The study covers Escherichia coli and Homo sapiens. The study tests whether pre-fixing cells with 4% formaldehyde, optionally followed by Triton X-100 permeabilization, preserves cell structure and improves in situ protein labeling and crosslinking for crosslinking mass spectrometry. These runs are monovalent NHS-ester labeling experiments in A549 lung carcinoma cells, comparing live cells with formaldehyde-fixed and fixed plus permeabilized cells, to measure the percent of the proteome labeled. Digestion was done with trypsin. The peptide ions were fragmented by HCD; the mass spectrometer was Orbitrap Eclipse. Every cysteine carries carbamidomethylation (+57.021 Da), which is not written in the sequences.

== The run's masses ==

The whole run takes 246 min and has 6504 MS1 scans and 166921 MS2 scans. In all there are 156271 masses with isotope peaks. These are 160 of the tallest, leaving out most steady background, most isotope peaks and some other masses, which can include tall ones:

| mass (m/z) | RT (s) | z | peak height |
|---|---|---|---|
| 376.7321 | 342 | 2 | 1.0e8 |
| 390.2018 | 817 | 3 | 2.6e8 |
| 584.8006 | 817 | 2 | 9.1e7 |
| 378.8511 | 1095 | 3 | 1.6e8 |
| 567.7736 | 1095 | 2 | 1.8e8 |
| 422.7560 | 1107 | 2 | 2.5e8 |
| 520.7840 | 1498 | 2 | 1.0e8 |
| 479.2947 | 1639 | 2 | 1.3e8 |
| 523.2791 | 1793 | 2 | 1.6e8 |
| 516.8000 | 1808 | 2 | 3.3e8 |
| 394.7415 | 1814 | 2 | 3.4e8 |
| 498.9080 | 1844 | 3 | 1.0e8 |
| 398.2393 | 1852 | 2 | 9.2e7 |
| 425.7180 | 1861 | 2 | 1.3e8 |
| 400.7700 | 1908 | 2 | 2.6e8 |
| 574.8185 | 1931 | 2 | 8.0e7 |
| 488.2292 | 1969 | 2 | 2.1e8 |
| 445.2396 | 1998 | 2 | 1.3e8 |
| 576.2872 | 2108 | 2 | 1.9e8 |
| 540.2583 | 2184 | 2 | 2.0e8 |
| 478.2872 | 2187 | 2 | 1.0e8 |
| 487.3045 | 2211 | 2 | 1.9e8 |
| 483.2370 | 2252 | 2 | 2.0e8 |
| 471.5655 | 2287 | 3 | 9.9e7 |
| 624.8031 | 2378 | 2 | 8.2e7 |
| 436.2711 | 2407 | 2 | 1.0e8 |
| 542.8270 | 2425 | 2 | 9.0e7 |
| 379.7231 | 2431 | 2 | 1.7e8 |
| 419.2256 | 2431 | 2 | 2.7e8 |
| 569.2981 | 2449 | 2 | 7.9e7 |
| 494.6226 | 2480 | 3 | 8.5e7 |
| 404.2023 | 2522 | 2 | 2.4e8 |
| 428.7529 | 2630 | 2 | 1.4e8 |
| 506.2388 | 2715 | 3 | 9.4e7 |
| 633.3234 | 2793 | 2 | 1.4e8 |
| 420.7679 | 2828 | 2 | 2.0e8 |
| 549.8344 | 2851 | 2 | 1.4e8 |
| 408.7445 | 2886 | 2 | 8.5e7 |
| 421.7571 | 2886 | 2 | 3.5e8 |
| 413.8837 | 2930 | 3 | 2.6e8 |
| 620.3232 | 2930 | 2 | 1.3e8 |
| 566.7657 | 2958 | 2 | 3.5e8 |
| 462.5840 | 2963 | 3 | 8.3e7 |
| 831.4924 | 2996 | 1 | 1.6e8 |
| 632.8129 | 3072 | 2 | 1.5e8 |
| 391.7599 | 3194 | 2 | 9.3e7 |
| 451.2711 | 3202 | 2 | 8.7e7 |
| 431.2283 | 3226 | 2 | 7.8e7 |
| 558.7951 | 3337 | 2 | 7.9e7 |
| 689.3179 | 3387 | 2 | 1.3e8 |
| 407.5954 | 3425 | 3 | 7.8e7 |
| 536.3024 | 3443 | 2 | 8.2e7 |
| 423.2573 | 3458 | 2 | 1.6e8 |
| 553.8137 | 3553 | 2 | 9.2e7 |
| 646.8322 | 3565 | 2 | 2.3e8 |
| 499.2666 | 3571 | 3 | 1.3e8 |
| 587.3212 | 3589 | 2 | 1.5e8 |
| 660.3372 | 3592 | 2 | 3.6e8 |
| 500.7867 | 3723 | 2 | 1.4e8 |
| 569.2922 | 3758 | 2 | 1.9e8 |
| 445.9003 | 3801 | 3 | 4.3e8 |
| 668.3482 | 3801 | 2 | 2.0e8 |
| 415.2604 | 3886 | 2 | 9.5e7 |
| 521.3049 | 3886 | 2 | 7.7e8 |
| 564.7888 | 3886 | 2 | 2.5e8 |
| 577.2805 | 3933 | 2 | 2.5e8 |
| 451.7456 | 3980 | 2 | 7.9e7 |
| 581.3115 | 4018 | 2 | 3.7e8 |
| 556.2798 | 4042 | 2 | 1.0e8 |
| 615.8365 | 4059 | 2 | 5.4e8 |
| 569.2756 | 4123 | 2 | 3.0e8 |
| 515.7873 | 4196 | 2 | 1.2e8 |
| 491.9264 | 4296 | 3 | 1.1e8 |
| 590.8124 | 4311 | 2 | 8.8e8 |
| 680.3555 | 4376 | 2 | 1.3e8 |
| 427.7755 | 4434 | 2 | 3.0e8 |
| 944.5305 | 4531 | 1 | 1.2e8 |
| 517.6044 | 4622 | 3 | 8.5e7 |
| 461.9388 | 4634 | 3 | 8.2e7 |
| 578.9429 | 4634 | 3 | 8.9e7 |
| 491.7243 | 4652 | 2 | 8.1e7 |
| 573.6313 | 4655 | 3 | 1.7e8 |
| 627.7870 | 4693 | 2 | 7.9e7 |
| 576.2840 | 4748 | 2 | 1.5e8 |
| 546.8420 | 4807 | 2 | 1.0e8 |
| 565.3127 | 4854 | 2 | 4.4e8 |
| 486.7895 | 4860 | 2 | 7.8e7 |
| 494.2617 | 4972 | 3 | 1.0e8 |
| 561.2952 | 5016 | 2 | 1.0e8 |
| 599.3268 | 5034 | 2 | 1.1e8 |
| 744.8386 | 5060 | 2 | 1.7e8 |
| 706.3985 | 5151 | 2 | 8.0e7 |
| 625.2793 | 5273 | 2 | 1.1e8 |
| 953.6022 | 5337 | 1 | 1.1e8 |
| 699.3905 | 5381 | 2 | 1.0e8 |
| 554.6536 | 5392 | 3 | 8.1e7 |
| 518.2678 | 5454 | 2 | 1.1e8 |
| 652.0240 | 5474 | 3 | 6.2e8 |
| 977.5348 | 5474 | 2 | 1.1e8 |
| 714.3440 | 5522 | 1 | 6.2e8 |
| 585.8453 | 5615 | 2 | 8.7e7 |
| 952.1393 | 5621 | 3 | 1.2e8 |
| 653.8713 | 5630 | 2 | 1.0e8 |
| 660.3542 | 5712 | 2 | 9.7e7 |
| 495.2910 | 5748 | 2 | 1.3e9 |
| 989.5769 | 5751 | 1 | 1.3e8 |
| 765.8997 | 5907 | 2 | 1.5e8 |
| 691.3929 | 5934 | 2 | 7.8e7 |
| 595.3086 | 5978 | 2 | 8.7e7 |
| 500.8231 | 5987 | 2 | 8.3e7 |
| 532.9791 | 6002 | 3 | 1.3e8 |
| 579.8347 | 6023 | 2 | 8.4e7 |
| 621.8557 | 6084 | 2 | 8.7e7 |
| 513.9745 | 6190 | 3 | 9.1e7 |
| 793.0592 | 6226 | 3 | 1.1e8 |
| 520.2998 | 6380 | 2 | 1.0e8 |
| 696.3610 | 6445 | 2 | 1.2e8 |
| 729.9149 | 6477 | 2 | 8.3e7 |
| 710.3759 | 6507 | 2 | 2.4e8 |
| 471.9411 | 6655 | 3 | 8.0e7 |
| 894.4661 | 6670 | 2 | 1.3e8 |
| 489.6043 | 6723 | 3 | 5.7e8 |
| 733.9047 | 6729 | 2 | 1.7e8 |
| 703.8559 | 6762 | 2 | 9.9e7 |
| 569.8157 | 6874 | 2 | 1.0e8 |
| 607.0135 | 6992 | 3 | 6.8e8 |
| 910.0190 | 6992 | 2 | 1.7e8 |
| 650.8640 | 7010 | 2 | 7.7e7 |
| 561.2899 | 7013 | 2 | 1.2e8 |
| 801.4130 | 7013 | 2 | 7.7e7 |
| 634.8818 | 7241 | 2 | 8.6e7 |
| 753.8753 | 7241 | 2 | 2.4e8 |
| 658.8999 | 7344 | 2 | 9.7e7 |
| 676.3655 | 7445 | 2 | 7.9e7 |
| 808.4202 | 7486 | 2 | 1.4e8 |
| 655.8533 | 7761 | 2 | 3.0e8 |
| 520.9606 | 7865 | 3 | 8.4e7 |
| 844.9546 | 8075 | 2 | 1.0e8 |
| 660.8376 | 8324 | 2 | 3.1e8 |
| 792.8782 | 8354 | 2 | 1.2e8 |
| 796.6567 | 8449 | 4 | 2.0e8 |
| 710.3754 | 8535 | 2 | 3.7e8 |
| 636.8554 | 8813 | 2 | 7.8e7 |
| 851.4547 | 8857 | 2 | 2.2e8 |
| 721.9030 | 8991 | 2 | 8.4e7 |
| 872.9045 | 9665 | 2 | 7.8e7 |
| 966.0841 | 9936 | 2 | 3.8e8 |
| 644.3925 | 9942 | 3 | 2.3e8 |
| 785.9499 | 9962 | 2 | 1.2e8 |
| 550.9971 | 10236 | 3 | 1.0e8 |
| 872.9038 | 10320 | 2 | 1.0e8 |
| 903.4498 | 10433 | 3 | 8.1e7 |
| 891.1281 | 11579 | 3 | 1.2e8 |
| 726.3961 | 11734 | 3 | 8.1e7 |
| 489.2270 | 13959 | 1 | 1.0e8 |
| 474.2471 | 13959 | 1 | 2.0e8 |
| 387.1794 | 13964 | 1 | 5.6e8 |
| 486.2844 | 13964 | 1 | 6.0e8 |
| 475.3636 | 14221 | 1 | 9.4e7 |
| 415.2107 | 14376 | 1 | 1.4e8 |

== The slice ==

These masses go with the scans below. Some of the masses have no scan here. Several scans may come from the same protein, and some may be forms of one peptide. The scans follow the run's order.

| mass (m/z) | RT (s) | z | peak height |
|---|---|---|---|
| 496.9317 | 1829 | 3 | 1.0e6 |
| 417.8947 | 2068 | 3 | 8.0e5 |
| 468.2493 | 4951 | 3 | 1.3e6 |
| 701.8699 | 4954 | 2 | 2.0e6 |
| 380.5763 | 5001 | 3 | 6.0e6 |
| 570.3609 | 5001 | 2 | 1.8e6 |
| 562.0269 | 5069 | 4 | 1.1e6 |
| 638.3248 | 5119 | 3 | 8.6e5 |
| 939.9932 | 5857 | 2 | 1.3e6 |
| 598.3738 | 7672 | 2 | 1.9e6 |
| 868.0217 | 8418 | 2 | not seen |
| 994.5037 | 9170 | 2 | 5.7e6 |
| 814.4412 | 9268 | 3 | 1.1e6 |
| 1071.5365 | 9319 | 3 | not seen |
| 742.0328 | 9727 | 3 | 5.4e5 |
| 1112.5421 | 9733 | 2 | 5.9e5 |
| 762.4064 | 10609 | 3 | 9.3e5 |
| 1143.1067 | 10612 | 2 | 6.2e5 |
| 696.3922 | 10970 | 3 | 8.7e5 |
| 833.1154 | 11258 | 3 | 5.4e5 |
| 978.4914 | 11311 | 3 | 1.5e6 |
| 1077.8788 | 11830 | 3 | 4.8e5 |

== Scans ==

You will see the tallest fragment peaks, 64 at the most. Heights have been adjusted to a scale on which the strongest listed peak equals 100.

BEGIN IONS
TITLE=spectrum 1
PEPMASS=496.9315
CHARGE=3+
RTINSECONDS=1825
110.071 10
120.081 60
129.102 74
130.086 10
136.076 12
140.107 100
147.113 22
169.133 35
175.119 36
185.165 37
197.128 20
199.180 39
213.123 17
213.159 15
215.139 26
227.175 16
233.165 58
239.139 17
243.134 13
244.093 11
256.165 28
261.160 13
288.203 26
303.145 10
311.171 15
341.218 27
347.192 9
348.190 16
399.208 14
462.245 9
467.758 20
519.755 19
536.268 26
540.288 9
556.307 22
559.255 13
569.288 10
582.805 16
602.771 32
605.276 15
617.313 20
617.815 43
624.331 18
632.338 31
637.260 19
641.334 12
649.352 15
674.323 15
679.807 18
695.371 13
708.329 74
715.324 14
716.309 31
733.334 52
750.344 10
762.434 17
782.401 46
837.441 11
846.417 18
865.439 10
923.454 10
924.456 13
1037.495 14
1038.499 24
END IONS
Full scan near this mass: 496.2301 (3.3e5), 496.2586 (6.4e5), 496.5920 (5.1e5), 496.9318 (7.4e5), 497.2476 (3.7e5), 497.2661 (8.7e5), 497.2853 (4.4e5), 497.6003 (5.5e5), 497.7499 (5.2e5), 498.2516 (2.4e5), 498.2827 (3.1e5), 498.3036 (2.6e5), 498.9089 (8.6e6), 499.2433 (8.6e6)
Candidate: AK(prop)PVNSKPDSAYR
How sure: 40%
Other candidates: another sequence or form, 60%
Assigned peaks:
708.33,y6
175.12,y1
256.17,b2
617.31,y11++
239.14,b2-NH3
1037.50,y9
136.08,imm. Y
923.45,y8

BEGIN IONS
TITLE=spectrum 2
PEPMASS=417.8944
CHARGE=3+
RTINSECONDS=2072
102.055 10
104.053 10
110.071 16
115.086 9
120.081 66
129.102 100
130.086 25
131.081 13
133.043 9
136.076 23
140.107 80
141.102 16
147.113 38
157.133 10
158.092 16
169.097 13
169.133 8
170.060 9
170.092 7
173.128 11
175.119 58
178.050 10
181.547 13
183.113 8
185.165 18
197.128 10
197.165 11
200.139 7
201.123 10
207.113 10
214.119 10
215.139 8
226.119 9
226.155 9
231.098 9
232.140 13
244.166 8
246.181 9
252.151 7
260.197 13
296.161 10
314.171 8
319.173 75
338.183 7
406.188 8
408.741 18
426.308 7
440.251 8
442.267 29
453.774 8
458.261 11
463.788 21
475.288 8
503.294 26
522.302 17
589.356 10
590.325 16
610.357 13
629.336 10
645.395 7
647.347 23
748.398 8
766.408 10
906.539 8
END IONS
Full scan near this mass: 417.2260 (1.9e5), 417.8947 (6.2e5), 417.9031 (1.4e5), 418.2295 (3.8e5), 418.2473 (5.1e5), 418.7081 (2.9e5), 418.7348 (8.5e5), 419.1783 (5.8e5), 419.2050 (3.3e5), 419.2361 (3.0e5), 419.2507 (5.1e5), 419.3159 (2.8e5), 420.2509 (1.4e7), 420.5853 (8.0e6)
Candidate: KIESFGSK(prop)SGR
How sure: 90%
Assigned peaks:
319.17,y3
120.08,imm. F
175.12,y1
503.29,y4
647.35,y6
590.33,y5
158.09,y1-NH3
232.14,y2
458.26,b4
102.06,imm. E
629.34,y6-H2O
440.25,b4-H2O
252.15,y4++

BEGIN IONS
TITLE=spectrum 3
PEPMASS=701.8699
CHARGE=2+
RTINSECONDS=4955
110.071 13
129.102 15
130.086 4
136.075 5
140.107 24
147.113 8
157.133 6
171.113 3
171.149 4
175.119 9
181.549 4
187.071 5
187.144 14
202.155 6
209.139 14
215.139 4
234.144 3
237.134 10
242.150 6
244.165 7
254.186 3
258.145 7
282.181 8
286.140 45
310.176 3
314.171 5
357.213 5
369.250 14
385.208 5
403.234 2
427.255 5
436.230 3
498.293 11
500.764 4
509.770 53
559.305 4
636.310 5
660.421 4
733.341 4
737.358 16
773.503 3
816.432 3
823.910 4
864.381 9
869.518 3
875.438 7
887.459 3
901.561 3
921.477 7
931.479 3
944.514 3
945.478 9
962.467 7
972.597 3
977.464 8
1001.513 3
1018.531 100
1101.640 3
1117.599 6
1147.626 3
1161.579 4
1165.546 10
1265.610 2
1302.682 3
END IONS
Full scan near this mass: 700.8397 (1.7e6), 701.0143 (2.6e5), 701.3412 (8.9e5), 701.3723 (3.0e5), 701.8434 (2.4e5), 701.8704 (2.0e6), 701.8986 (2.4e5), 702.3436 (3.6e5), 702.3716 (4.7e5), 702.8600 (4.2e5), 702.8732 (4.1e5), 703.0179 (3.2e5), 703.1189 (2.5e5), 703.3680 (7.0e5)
Candidate: ADVVPK(prop)TAENFR
How sure: 90%
Assigned peaks:
1018.53,y8
509.77,y8++
286.14,b3
737.36,y6
175.12,y1
282.18,int. PK(prop)
921.48,y7
258.15,a3
1117.60,y9
636.31,y5
385.21,b4
357.21,a4
314.17,int. DVV
187.07,b2
500.76,y8-H2O++
559.31,y9++
1001.51,y8-NH3
254.19,int. PK(prop)-CO
436.23,y3

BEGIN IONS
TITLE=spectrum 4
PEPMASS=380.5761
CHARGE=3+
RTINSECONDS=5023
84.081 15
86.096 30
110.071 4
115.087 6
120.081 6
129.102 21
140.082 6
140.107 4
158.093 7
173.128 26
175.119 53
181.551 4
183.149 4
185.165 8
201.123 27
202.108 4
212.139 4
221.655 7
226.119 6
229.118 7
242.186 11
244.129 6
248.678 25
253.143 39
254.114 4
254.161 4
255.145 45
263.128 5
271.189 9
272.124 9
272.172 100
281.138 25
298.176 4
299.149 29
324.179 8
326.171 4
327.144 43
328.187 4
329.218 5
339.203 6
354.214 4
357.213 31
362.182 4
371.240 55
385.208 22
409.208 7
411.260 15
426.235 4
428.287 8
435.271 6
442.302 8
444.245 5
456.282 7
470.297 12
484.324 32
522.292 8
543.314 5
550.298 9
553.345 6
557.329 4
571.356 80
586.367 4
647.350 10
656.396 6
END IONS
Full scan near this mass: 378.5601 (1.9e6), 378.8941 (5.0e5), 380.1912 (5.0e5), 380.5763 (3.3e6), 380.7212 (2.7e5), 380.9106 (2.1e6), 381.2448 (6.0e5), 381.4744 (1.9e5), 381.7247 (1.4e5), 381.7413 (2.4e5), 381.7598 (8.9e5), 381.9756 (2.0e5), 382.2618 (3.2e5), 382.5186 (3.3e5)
Candidate: LKDIVSLVPR
How sure: 99%
Assigned peaks:
272.17,y2
571.36,y5
371.24,y3
175.12,y1
255.15,y2-NH3
484.32,y4
357.21,b3
86.10,imm. L/I
201.12,int. SL
173.13,int. SL-CO
84.08,imm. K-NH3
470.30,b4
242.19,b2
442.30,a4
229.12,int. DI
158.09,y1-NH3
456.28,int. KDIV
339.20,b3-H2O
244.13,int. KD
656.40,b6
553.35,y5-H2O
329.22,a3
354.21,y3-NH3
254.16,y2-H2O
328.19,int. DIV

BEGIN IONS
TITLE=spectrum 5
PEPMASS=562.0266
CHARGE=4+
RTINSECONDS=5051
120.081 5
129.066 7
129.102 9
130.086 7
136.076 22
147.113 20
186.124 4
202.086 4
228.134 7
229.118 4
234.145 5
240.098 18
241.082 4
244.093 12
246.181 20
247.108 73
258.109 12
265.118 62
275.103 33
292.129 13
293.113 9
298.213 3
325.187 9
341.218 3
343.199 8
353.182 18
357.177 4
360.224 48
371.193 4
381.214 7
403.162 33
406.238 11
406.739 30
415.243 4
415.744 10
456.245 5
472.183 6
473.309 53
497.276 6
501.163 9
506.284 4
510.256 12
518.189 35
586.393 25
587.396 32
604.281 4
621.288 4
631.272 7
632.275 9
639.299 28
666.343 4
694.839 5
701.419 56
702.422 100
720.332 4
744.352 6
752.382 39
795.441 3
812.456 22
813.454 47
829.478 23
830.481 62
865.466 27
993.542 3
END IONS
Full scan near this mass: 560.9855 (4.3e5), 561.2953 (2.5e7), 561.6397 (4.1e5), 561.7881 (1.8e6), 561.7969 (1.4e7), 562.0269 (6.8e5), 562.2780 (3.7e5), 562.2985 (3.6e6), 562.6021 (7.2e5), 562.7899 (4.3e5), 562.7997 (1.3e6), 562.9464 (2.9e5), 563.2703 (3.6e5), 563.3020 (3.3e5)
Candidate: unassigned

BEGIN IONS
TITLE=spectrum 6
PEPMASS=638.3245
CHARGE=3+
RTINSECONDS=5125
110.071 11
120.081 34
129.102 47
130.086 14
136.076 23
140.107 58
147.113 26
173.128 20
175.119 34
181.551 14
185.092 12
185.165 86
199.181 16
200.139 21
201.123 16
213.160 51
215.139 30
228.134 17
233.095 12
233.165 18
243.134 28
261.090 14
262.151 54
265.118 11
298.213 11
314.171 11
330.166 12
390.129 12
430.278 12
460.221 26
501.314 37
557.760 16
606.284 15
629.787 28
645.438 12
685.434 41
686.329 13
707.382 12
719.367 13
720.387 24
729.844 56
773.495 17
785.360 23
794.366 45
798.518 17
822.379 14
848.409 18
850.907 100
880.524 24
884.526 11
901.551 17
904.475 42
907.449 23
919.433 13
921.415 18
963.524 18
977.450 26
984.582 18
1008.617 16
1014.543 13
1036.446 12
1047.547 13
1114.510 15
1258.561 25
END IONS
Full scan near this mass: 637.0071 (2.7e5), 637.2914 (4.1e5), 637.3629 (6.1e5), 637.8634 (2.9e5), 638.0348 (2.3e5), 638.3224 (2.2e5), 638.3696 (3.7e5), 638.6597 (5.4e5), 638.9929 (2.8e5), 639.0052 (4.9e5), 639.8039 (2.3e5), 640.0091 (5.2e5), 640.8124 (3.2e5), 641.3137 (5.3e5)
Candidate: VLLESIGSHEELTQDSR
How sure: 99%
Assigned peaks:
850.91,y15++
185.17,a2
729.84,y13++
262.15,y2
213.16,b2
794.37,y14++
175.12,y1
215.14,int. LT
243.13,int. LE
629.79,y11++
977.45,y8
1258.56,y11
785.36,y14-H2O++
907.45,y16++
173.13,int. SI-CO
848.41,y7
201.12,int. SI
557.76,y9++
606.28,y5
1114.51,y9
1047.55,b10-H2O
686.33,y12++
719.37,y6
330.17,int. LES
110.07,imm. H

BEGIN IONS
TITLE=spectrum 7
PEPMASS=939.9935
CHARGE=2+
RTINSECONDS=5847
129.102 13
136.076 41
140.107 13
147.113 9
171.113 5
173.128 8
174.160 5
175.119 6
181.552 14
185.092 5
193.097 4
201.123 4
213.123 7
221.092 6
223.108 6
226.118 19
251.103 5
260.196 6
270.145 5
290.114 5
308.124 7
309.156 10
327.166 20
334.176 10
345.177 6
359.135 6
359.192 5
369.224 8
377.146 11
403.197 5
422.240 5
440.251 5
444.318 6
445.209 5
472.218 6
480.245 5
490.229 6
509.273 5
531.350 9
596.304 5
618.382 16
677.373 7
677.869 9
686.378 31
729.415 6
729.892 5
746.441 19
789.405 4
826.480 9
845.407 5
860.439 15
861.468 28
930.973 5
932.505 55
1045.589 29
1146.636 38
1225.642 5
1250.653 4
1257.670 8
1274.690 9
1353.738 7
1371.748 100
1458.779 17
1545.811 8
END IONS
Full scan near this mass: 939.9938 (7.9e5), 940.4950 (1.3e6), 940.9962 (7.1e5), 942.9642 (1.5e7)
Candidate: IGYSSPQTLADQSSK(prop)IK
How sure: 90%
Assigned peaks:
1371.75,y12
932.51,y8
136.08,imm. Y
1146.64,y10
686.38,y12++
1045.59,y9
861.47,y7
327.17,int. PQT
746.44,y6
226.12,int. PQ
1458.78,y13
618.38,y5
129.10,y1-H2O
309.16,int. PQT-H2O
334.18,b3
677.87,y12-NH3++
147.11,y1
1274.69,y11
531.35,y4
1545.81,y14
1257.67,y11-NH3
677.37,y12-H2O++
308.12,int. GYS
1353.74,y12-H2O
223.11,int. YS-CO
444.32,y3
260.20,y2
221.09,int. GY
729.42,y6-NH3
490.23,b5-H2O
729.89,y13++
440.25,int. PQTL
171.11,b2
403.20,b4-H2O
251.10,int. YS
290.11,int. GYS-H2O
359.19,int. SSK(prop)
185.09,int. SP
193.10,int. GY-CO

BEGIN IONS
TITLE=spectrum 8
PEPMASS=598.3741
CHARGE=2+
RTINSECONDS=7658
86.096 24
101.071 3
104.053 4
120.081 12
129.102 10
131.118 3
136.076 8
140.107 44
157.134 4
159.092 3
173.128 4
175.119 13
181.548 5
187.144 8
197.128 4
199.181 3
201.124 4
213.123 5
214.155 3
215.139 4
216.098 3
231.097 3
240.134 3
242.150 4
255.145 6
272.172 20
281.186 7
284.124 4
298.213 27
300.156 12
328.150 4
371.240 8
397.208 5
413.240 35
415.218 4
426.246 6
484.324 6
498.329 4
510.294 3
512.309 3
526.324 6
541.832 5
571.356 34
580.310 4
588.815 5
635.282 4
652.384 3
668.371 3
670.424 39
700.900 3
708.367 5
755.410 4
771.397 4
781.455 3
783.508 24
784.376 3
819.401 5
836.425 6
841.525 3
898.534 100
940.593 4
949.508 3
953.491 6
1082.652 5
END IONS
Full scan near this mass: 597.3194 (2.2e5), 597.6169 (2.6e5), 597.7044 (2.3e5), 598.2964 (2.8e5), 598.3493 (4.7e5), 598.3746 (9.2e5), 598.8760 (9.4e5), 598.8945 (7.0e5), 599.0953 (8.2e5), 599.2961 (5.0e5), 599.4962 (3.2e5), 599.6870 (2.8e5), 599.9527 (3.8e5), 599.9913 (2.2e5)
Against scan 4, this peptide measures about 56.03 Da heavier. Recurring here: that scan's y1, y2, y3, y4 and y5. Shifted by that mass: scan 4's b2 to 298.21, b3 to 413.24, b4 to 526.32.
Candidate: LK(prop)DIVSLVPR
How sure: 90%
Assigned peaks:
898.53,y8
670.42,y6
413.24,b3
571.36,y5
298.21,b2
783.51,y7
86.10,imm. L/I
272.17,y2
175.12,y1
300.16,int. K(prop)D
371.24,y3
281.19,b2-NH3
255.15,y2-NH3
484.32,y4
526.32,b4
1082.65,y9
541.83,y9++
498.33,a4
201.12,int. SL
197.13,int. VP
173.13,int. SL-CO
415.22,int. DIVS
512.31,int. K(prop)DIV

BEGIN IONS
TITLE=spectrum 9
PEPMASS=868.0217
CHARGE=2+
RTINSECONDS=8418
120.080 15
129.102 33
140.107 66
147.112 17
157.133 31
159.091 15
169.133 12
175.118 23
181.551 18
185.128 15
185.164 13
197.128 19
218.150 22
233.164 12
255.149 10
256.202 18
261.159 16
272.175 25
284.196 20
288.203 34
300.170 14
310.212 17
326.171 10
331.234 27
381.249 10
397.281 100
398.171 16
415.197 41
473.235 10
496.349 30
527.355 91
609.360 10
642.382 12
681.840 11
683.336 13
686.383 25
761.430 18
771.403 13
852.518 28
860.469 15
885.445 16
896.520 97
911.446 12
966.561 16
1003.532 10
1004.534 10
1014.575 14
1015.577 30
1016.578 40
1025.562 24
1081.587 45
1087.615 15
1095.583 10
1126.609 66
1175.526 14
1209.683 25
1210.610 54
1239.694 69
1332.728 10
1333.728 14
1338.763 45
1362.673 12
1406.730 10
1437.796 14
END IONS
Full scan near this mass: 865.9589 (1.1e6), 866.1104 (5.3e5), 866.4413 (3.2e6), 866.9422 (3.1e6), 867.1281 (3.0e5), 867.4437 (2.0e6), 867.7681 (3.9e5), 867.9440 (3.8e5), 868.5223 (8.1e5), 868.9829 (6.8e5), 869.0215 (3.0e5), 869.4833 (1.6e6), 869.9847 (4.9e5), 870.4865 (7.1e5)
Candidate: VIK(prop)VITEPIPVSDLR
How sure: 90%
Assigned peaks:
397.28,b3
896.52,y8
1239.69,y11
1126.61,y10
1338.76,y12
288.20,y2
496.35,b4
686.38,y6
1025.56,y9
175.12,y1
310.21,int. IPV
185.16,a2
473.24,y4-NH3

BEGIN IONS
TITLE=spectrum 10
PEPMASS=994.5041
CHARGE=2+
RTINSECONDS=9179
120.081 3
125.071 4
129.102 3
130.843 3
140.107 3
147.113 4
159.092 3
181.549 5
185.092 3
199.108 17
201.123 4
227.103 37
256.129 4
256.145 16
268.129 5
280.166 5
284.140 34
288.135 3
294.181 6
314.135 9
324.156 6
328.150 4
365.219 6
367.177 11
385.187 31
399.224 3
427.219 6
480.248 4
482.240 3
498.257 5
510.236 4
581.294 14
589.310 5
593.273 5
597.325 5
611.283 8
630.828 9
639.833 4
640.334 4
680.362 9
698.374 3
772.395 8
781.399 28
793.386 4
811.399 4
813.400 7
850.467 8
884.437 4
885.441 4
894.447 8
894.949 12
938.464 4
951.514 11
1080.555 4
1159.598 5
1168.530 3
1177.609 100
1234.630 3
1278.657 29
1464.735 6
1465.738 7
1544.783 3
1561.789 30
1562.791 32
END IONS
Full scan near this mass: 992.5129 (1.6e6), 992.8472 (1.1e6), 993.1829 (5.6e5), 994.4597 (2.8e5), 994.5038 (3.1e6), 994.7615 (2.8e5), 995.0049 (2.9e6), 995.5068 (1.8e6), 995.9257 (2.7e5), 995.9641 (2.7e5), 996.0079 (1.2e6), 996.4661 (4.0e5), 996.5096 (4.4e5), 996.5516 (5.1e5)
Candidate: LSPEPWTPETGLVTDAFK
How sure: 99%
Assigned peaks:
1177.61,y11
227.10,int. PE
284.14,int. PW
1562.79,y14 M+1
385.19,int. PWT
1561.79,y14
1278.66,y12
781.40,y14++
199.11,int. TP
256.15,int. PW-CO
581.29,y5
894.95,y16++ M+1
367.18,int. PWT-H2O
951.51,y9
680.36,y6
314.14,int. SPE
630.83,y12-H2O++
611.28,int. PEPWT
894.45,y16++
850.47,y8
772.40,y14-H2O++
1465.74,y13 M+1
365.22,y3
324.16,int. PEP
1464.74,y13
427.22,b4
294.18,y2
597.33,int. PETGLV
1159.60,y11-H2O
498.26,int. PETGL
280.17,b3-H2O
589.31,y11++
885.44,y16-H2O++
510.24,int. PEPW
328.15,int. TPE
793.39,b7-H2O
147.11,y1
811.40,b7
640.33,y12++ M+1
639.83,y12++
1080.56,y10
480.25,y4
201.12,b2
159.09,imm. W
399.22,a4
129.10,y1-H2O
482.24,int. PWTP
120.08,imm. F
288.14,int. WT
185.09,int. SP

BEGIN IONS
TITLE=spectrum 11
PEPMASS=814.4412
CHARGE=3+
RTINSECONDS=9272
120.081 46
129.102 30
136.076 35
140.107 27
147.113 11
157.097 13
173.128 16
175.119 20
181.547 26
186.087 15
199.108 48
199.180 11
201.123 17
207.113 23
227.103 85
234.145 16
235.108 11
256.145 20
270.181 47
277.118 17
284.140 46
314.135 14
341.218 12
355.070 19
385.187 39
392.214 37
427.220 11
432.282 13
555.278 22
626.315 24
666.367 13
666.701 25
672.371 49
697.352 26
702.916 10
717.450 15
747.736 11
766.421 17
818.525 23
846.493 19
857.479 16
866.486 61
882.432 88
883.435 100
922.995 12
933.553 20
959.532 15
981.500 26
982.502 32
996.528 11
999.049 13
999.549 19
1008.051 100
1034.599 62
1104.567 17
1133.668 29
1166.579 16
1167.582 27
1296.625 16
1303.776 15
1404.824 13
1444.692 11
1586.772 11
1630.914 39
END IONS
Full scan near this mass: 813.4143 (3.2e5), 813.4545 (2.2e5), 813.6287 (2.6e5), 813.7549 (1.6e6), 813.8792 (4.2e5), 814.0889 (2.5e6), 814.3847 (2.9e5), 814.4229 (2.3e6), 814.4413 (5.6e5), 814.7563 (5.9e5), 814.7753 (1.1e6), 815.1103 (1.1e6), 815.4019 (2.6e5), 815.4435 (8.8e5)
Candidate: LSPEPWTPETGLVTDAFK(prop)LKR
How sure: 45%
Other candidates: LSPEPWTPETGLVTDAFKLK(prop)R, 45%
Assigned peaks (first sequence):
1008.05,y17++
1034.60,y8
866.49,y15++
270.18,a3
120.08,imm. F
1630.91,y14
385.19,int. PWT
1133.67,y9
818.53,y6
175.12,y1
933.55,y7
999.55,y17-H2O++ M+1
201.12,b2
857.48,y15-H2O++
173.13,a2
959.53,y16++
1303.78,y11
314.14,int. SPE
1404.82,y12
999.05,y17-H2O++
427.22,b4
747.74,y19+++
702.92,y12++

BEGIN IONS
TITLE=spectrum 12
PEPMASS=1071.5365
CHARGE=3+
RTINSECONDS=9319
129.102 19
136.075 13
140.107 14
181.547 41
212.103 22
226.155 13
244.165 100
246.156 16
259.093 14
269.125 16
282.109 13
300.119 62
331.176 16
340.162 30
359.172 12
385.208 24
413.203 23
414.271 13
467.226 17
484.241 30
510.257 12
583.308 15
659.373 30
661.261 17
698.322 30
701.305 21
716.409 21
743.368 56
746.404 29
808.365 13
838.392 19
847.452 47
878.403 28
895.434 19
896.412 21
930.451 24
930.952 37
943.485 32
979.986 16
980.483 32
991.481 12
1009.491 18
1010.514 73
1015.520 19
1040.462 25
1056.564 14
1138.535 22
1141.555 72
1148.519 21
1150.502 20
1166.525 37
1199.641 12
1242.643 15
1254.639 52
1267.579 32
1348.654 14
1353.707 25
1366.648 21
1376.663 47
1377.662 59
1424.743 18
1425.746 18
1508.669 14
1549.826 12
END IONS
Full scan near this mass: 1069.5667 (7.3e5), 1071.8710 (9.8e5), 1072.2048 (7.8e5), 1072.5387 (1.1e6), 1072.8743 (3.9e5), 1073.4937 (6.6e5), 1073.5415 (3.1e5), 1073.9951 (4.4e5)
Candidate: ASMENQPHSK(prop)PLPSDIAVIMYTSGSTGLPK
How sure: 40%
Other candidates: another sequence or form, 60%
Assigned peaks:
244.17,y2
1010.51,y10
1141.56,y11
300.12,int. PSD
1377.66,b12 M+1
1254.64,y12
847.45,y9
1376.66,b12
930.95,b17++ M+1
1166.53,b10
980.48,b18++ M+1
659.37,y7
340.16,int. NQP
484.24,int. PSDIA
746.40,y8
1353.71,y13
930.45,b17++
413.20,int. LPSD
1138.54,a10
1148.52,b10-H2O
716.41,int. PHSK(prop)PL
1015.52,y20-NH3++
838.39,b15++
129.10,y1-H2O
1424.74,y14
1425.75,y14 M+1
661.26,b6
979.99,b18++
583.31,int. PSDIAV
282.11,int. PSD-H2O
226.16,y2-H2O
414.27,y4
136.08,imm. Y
510.26,int. PLPSD

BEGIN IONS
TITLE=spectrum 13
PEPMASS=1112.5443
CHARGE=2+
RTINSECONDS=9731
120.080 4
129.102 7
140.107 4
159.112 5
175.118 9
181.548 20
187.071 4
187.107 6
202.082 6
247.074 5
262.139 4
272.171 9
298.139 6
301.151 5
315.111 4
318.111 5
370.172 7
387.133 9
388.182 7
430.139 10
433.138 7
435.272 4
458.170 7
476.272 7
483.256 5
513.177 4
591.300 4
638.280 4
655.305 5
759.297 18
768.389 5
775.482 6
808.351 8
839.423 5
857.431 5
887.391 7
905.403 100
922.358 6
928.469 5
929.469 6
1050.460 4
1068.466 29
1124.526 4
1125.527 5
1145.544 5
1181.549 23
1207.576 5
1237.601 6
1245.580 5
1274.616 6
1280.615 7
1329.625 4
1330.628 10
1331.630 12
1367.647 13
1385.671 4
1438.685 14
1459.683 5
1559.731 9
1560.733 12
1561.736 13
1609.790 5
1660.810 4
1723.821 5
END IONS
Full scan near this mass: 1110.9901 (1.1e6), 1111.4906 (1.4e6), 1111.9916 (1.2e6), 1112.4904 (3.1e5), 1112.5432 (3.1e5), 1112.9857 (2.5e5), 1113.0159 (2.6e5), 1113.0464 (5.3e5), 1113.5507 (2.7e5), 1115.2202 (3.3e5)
Candidate: SVNSLDGLASVLYPGCDTLDK
How sure: 99%
Assigned peaks:
905.40,y8
1068.47,y9
1181.55,y10
1438.69,y13
1367.65,y12
430.14,int. PGCD
808.35,y7
476.27,y4
370.17,b4-H2O
388.18,b4
1280.62,y11
129.10,y1-H2O
887.39,y8-H2O
187.11,b2
202.08,int. NS
159.11,a2
1723.82,y16
483.26,b5-H2O
839.42,b9-H2O
768.39,b8-H2O
301.15,b3
655.31,b7-H2O
857.43,b9
262.14,y2
591.30,y5
1050.46,y9-H2O
315.11,int. PGC
Apparently also in the isolation window: DMGEMVTQGQTDAQYMFLR (2+), giving y1 175.12, b2 247.07, b4 433.14, y3 435.27, y7 928.47, y11 1329.63

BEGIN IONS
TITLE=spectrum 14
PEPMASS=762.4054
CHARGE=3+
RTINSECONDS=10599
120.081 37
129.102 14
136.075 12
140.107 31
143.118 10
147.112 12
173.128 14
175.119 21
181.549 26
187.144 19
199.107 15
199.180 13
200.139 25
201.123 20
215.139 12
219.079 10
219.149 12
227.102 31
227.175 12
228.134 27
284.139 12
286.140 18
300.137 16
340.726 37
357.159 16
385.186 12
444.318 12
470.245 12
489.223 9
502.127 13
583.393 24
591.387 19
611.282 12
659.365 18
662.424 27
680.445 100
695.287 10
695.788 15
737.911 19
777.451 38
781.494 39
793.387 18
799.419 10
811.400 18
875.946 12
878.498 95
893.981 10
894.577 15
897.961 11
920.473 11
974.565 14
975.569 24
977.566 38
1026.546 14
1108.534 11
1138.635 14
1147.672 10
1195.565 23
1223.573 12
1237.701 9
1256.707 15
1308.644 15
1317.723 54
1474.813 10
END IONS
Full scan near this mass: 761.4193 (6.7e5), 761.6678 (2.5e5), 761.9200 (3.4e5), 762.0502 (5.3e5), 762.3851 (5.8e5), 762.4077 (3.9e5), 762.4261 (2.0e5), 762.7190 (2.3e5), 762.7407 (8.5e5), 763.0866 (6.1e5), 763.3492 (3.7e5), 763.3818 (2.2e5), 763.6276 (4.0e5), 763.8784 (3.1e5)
Relative to scan 10, the neutral mass is about 297.20 Da heavier. The peaks in common include that scan's b2, b7 and y1. Moved by the same mass: that scan's y2 to 591.39 (y4 here), y3 to 662.42 (y5 here), y4 to 777.45 (y6 here), y5 to 878.50 (y7 here), y6 to 977.57 (y8 here).
Candidate: LSPEPWTPETGLVTDAFK(prop)LK
How sure: 90%
Assigned peaks:
878.50,y7
777.45,y6
977.57,y8
120.08,imm. F
662.42,y5
1195.57,b11
201.12,b2
591.39,y4
737.91,y13++
811.40,b7
793.39,b7-H2O
1308.64,b12
173.13,a2
129.10,y1-H2O
444.32,y3
611.28,int. PEPWT
147.11,y1
385.19,int. PWT
1474.81,y13
1147.67,y10

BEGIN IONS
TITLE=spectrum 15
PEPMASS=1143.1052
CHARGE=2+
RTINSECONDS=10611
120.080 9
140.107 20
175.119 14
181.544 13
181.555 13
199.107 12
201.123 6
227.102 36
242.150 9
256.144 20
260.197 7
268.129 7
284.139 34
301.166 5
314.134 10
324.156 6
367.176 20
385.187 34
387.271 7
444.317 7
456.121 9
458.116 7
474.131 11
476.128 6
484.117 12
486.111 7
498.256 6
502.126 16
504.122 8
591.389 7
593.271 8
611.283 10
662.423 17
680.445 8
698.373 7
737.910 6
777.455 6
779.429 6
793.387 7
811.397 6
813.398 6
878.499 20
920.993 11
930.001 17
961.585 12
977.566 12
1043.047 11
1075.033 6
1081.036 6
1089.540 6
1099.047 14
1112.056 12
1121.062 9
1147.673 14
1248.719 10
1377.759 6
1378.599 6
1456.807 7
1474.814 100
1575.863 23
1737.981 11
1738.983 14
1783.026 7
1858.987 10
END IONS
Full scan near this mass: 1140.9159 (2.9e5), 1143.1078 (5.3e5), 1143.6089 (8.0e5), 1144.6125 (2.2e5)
Same neutral mass as scan 14, in a different charge state and at about the same time. Shared peaks include scan 14's y4, y5, y6, y7, y8, y10, y13 and y13++.
Candidate: LSPEPWTPETGLVTDAFK(prop)LK
How sure: 90%
Assigned peaks:
1474.81,y13
227.10,int. PE
284.14,int. PW
385.19,int. PWT
1575.86,y14
256.14,int. PW-CO
367.18,int. PWT-H2O
878.50,y7
930.00,y16++
662.42,y5
1147.67,y10
199.11,int. TP
977.57,y8
1043.05,y18++
920.99,y16-H2O++
1248.72,y11
611.28,int. PEPWT
1858.99,y16
314.13,int. SPE
120.08,imm. F
444.32,y3
1456.81,y13-H2O
260.20,y2
591.39,y4
793.39,b7-H2O
777.46,y6
779.43,y14-H2O++
498.26,int. PETGL
737.91,y13++
1377.76,y12
324.16,int. PEP
201.12,b2
811.40,b7

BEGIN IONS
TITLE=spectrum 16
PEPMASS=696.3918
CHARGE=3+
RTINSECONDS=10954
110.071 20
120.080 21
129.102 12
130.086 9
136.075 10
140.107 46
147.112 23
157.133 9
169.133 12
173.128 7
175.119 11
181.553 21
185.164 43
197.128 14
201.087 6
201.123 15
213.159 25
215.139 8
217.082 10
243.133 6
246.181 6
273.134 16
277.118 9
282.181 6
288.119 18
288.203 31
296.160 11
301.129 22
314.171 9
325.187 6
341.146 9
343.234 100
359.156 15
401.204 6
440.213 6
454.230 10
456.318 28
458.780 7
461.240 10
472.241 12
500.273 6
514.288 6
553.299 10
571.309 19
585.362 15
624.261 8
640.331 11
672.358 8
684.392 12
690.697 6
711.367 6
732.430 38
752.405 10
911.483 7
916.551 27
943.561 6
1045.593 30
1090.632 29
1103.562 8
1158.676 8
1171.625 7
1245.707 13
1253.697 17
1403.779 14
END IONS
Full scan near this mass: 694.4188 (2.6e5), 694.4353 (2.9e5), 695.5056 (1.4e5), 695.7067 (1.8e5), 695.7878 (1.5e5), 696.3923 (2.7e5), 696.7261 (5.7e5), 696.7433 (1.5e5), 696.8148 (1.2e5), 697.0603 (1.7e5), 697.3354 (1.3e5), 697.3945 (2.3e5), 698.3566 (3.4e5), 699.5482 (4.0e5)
Candidate: VLSEAAISASLEK(prop)FEIPVK
How sure: 90%
Assigned peaks:
343.23,y3
185.16,a2
732.43,y6
1045.59,y8
456.32,y4
916.55,y7
213.16,b2
147.11,y1
120.08,imm. F
571.31,b6
288.12,int. SEA
585.36,y5
359.16,int. SEAA
201.12,int. LS
1403.78,y12
197.13,int. PV
1245.71,y10
129.10,y1-H2O
169.13,int. PV-CO
684.39,b7
296.16,int. EK(prop)-H2O
461.24,int. EK(prop)F
217.08,int. SE
553.30,b6-H2O
277.12,int. FE
314.17,int. EK(prop)
130.09,y1-NH3
1158.68,y9
215.14,int. LE-CO
911.48,b10-H2O
458.78,y7++
1171.63,b12
173.13,int. LS-CO
500.27,b5
246.18,y2
401.20,int. LSEA
201.09,int. EA
243.13,int. LE
514.29,int. SLEK(prop)
282.18,b3-H2O

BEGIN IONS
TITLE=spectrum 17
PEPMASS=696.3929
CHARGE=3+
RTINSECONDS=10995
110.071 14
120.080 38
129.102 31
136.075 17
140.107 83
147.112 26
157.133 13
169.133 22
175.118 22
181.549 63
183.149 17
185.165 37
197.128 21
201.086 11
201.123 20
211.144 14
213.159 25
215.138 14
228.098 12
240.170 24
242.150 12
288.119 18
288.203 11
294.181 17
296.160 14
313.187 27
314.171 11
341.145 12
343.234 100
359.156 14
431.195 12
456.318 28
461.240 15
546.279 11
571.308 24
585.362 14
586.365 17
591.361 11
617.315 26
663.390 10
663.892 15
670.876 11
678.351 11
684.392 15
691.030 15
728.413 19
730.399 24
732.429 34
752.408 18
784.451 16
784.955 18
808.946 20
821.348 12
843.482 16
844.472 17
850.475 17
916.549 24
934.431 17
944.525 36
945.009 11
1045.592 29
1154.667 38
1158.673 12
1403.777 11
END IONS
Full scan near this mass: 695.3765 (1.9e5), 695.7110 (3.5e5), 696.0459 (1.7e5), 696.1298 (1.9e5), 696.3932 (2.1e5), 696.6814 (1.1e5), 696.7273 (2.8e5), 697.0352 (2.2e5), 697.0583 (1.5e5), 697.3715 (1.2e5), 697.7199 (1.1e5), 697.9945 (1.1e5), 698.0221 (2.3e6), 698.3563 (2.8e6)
Same precursor as scan 16. The peaks in common include that scan's y3, y4, y5, y6, y7, y8, y9 and y12.
Candidate: VLSEAAISASLEK(prop)FEIPVK
How sure: 90%
Assigned peaks:
343.23,y3
120.08,imm. F
185.17,a2
732.43,y6
129.10,y1-H2O
1045.59,y8
456.32,y4
147.11,y1
213.16,b2
916.55,y7
571.31,b6
288.12,int. SEA
461.24,int. EK(prop)F
684.39,b7
359.16,int. SEAA
585.36,y5
1158.67,y9
1403.78,y12

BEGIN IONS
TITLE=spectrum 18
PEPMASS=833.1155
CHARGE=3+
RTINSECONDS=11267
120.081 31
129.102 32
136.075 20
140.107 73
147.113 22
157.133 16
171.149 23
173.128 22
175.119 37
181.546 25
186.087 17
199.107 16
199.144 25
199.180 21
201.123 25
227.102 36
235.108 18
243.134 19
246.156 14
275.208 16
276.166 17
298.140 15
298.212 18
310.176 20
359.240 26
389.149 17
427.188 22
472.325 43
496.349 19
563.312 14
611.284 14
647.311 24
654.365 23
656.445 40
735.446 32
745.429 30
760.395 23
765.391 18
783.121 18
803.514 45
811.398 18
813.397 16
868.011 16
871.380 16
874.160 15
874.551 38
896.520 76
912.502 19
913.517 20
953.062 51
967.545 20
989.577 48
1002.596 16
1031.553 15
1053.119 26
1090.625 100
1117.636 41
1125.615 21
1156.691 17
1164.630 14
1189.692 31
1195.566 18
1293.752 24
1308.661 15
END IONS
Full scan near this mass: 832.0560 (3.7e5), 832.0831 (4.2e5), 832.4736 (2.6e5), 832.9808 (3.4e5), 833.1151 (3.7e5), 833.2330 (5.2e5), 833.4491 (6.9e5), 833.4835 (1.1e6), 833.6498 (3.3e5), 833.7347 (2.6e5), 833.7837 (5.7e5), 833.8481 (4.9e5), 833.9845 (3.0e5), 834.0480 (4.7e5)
Compared with scan 15, the neutral mass is about 212.13 Da heavier. Shared peaks include scan 15's b2 and b7. Moved by the same mass: that scan's y2 to 472.33 (y3 here), y3 to 656.45 (y4 here), y4 to 803.51 (y5 here), y5 to 874.55 (y6 here), y6 to 989.58 (y7 here).
Candidate: LSPEPWTPETGLVTDAFK(prop)LK(prop)R
How sure: 90%
Assigned peaks:
1090.63,y8
989.58,y7
803.51,y5
472.33,y3
656.45,y4
874.55,y6
175.12,y1
1189.69,y9
120.08,imm. F
359.24,y2
201.12,b2
173.13,a2
1195.57,b11
811.40,b7
611.28,int. PEPWT

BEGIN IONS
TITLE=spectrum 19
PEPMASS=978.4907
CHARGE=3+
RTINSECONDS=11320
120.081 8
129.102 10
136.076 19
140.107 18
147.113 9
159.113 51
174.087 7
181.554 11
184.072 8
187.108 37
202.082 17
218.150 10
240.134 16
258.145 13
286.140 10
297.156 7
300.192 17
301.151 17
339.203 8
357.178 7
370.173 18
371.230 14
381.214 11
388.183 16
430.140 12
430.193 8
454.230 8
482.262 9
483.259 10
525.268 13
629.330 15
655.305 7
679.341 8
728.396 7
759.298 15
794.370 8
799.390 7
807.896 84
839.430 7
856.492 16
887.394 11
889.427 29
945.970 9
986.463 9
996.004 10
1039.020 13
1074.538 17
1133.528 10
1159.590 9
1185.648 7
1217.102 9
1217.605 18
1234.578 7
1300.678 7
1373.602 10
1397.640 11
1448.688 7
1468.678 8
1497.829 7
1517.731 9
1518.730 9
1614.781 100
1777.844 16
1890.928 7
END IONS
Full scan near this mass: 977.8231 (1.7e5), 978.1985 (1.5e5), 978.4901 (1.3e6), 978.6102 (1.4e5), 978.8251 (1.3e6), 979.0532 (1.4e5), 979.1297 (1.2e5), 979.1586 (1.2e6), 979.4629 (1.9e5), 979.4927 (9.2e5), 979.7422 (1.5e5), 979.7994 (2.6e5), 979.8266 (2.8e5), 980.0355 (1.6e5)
Against scan 13, this peptide measures about 709.38 Da heavier. The peaks in common include that scan's b2, b3 and b4. Shifted by that mass: that scan's y4 to 1185.65 (y10 here), y5 to 1300.68 (y11 here), y7 to 1517.73 (y13 here), y8 to 1614.78 (y14 here), y9 to 1777.84 (y15 here).
Candidate: SVNSLDGLASVLYPGCDTLDKVFTYAK
How sure: 99%
Assigned peaks:
1614.78,y14
807.90,y14++
159.11,a2
187.11,b2
889.43,y15++
136.08,imm. Y
1217.61,b23-H2O++
370.17,b4-H2O
202.08,int. NS
1074.54,y19++
301.15,b3
300.19,int. SVL
1777.84,y15
240.13,int. ASV-H2O
856.49,y7
388.18,b4
629.33,y5
371.23,int. LASV
1039.02,y18++
258.15,int. ASV
430.14,int. PGCD
381.21,y3
286.14,int. LDG
483.26,b5-H2O
129.10,y1-H2O
218.15,y2
945.97,y16++
482.26,y4
147.11,y1
1518.73,y13 M+1
1159.59,y21++
1517.73,y13
1217.10,y22++
184.07,int. NS-H2O
120.08,imm. F
430.19,int. NSLD
357.18,int. DGLA
839.43,b9-H2O
1300.68,y11
1890.93,y16
174.09,int. NS-CO
728.40,y6
1185.65,y10
655.31,b7-H2O

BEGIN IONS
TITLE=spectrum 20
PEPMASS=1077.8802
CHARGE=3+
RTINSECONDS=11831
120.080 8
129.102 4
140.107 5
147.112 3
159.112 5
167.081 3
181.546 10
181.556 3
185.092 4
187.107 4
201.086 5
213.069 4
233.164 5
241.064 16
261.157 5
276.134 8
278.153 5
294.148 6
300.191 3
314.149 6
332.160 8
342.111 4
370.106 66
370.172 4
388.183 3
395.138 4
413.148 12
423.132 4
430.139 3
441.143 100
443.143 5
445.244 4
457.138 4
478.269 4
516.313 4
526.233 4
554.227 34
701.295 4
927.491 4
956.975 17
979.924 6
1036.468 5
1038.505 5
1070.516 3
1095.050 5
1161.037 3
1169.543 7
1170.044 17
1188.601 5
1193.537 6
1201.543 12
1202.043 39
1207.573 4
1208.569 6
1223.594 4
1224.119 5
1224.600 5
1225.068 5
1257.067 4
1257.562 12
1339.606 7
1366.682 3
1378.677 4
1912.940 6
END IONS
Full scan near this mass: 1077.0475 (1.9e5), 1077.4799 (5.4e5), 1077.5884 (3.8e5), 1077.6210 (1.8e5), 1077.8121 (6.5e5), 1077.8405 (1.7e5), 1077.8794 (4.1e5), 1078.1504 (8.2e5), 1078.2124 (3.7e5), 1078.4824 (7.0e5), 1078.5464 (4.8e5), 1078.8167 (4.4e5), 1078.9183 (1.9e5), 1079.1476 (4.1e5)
Candidate: SVNSLDGLASVLYPGCDTLDKVFTYAK(prop)NK
How sure: 35%
Other candidates: another sequence or form, 65%
Assigned peaks:
956.98,y16++
120.08,imm. F
1912.94,y16
1038.51,y17++
261.16,y2
159.11,a2
1095.05,y18++
370.17,b4-H2O
129.10,y1-H2O
927.49,y7
516.31,y4
187.11,b2
147.11,y1
388.18,b4

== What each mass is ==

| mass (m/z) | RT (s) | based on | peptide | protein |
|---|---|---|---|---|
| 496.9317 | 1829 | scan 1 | AK(prop)PVNSKPDSAYR (only a guess) | ACSL3, if the peptide is right |
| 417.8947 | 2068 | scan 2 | KIESFGSK(prop)SGR | PPIF |
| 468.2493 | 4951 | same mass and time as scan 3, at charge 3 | ADVVPK(prop)TAENFR | PPIF (or a close relative) |
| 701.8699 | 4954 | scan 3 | ADVVPK(prop)TAENFR | PPIF (or a close relative) |
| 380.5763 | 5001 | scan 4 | LKDIVSLVPR | ACSL3 |
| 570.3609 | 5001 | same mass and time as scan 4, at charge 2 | LKDIVSLVPR | ACSL3 |
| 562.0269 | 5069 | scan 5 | no label | - |
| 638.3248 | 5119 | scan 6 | VLLESIGSHEELTQDSR | PTPRJ |
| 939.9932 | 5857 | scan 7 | IGYSSPQTLADQSSK(prop)IK | ACSL3 |
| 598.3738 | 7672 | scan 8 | LK(prop)DIVSLVPR | ACSL3 |
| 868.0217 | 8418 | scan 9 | VIK(prop)VITEPIPVSDLR | PTPRJ |
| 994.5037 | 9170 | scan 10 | LSPEPWTPETGLVTDAFK | ACSL3 (or a close relative) |
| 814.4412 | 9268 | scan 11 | LSPEPWTPETGLVTDAFK(prop)LKR (site uncertain) | ACSL3 (or a close relative) |
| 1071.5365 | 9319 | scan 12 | ASMENQPHSK(prop)PLPSDIAVIMYTSGSTGLPK (only a guess) | ACSL3, if the peptide is right |
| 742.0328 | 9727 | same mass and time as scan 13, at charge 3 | SVNSLDGLASVLYPGCDTLDK | ACSL3 |
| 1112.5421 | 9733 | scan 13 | SVNSLDGLASVLYPGCDTLDK | ACSL3 |
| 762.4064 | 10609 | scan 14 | LSPEPWTPETGLVTDAFK(prop)LK | ACSL3 (or a close relative) |
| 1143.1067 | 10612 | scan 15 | LSPEPWTPETGLVTDAFK(prop)LK | ACSL3 (or a close relative) |
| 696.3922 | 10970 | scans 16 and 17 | VLSEAAISASLEK(prop)FEIPVK | ACSL3 |
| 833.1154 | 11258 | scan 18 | LSPEPWTPETGLVTDAFK(prop)LK(prop)R | ACSL3 (or a close relative) |
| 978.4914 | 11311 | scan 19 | SVNSLDGLASVLYPGCDTLDKVFTYAK | ACSL3 |
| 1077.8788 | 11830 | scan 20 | SVNSLDGLASVLYPGCDTLDKVFTYAK(prop)NK (only a guess) | ACSL3, if the peptide is right |

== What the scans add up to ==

- Scans 2 and 3: 2 peptides of Peptidyl-prolyl cis-trans isomerase F, mitochondrial (PPIF, P30405). These scans cover residues 68-79 and 183-193 of its 207 residues. 1 of the peptides could also come from a close relative.
- Scans 4, 7, 8, 10, 11, 13, 14, 15, 16, 17, 18 and 19: 8 peptides of Fatty acid CoA ligase Acsl3 (ACSL3, O95573). These scans cover residues 70-96, 221-230, 349-365, 661-679 and 682-702 of its 720 residues. 3 of the peptides could also come from a close relative. Scans 1, 12 and 20 may belong here too.
- Scans 6 and 9: 2 peptides of Receptor-type tyrosine-protein phosphatase eta (PTPRJ, Q12913). These scans cover residues 200-214 and 238-254 of its 1337 residues.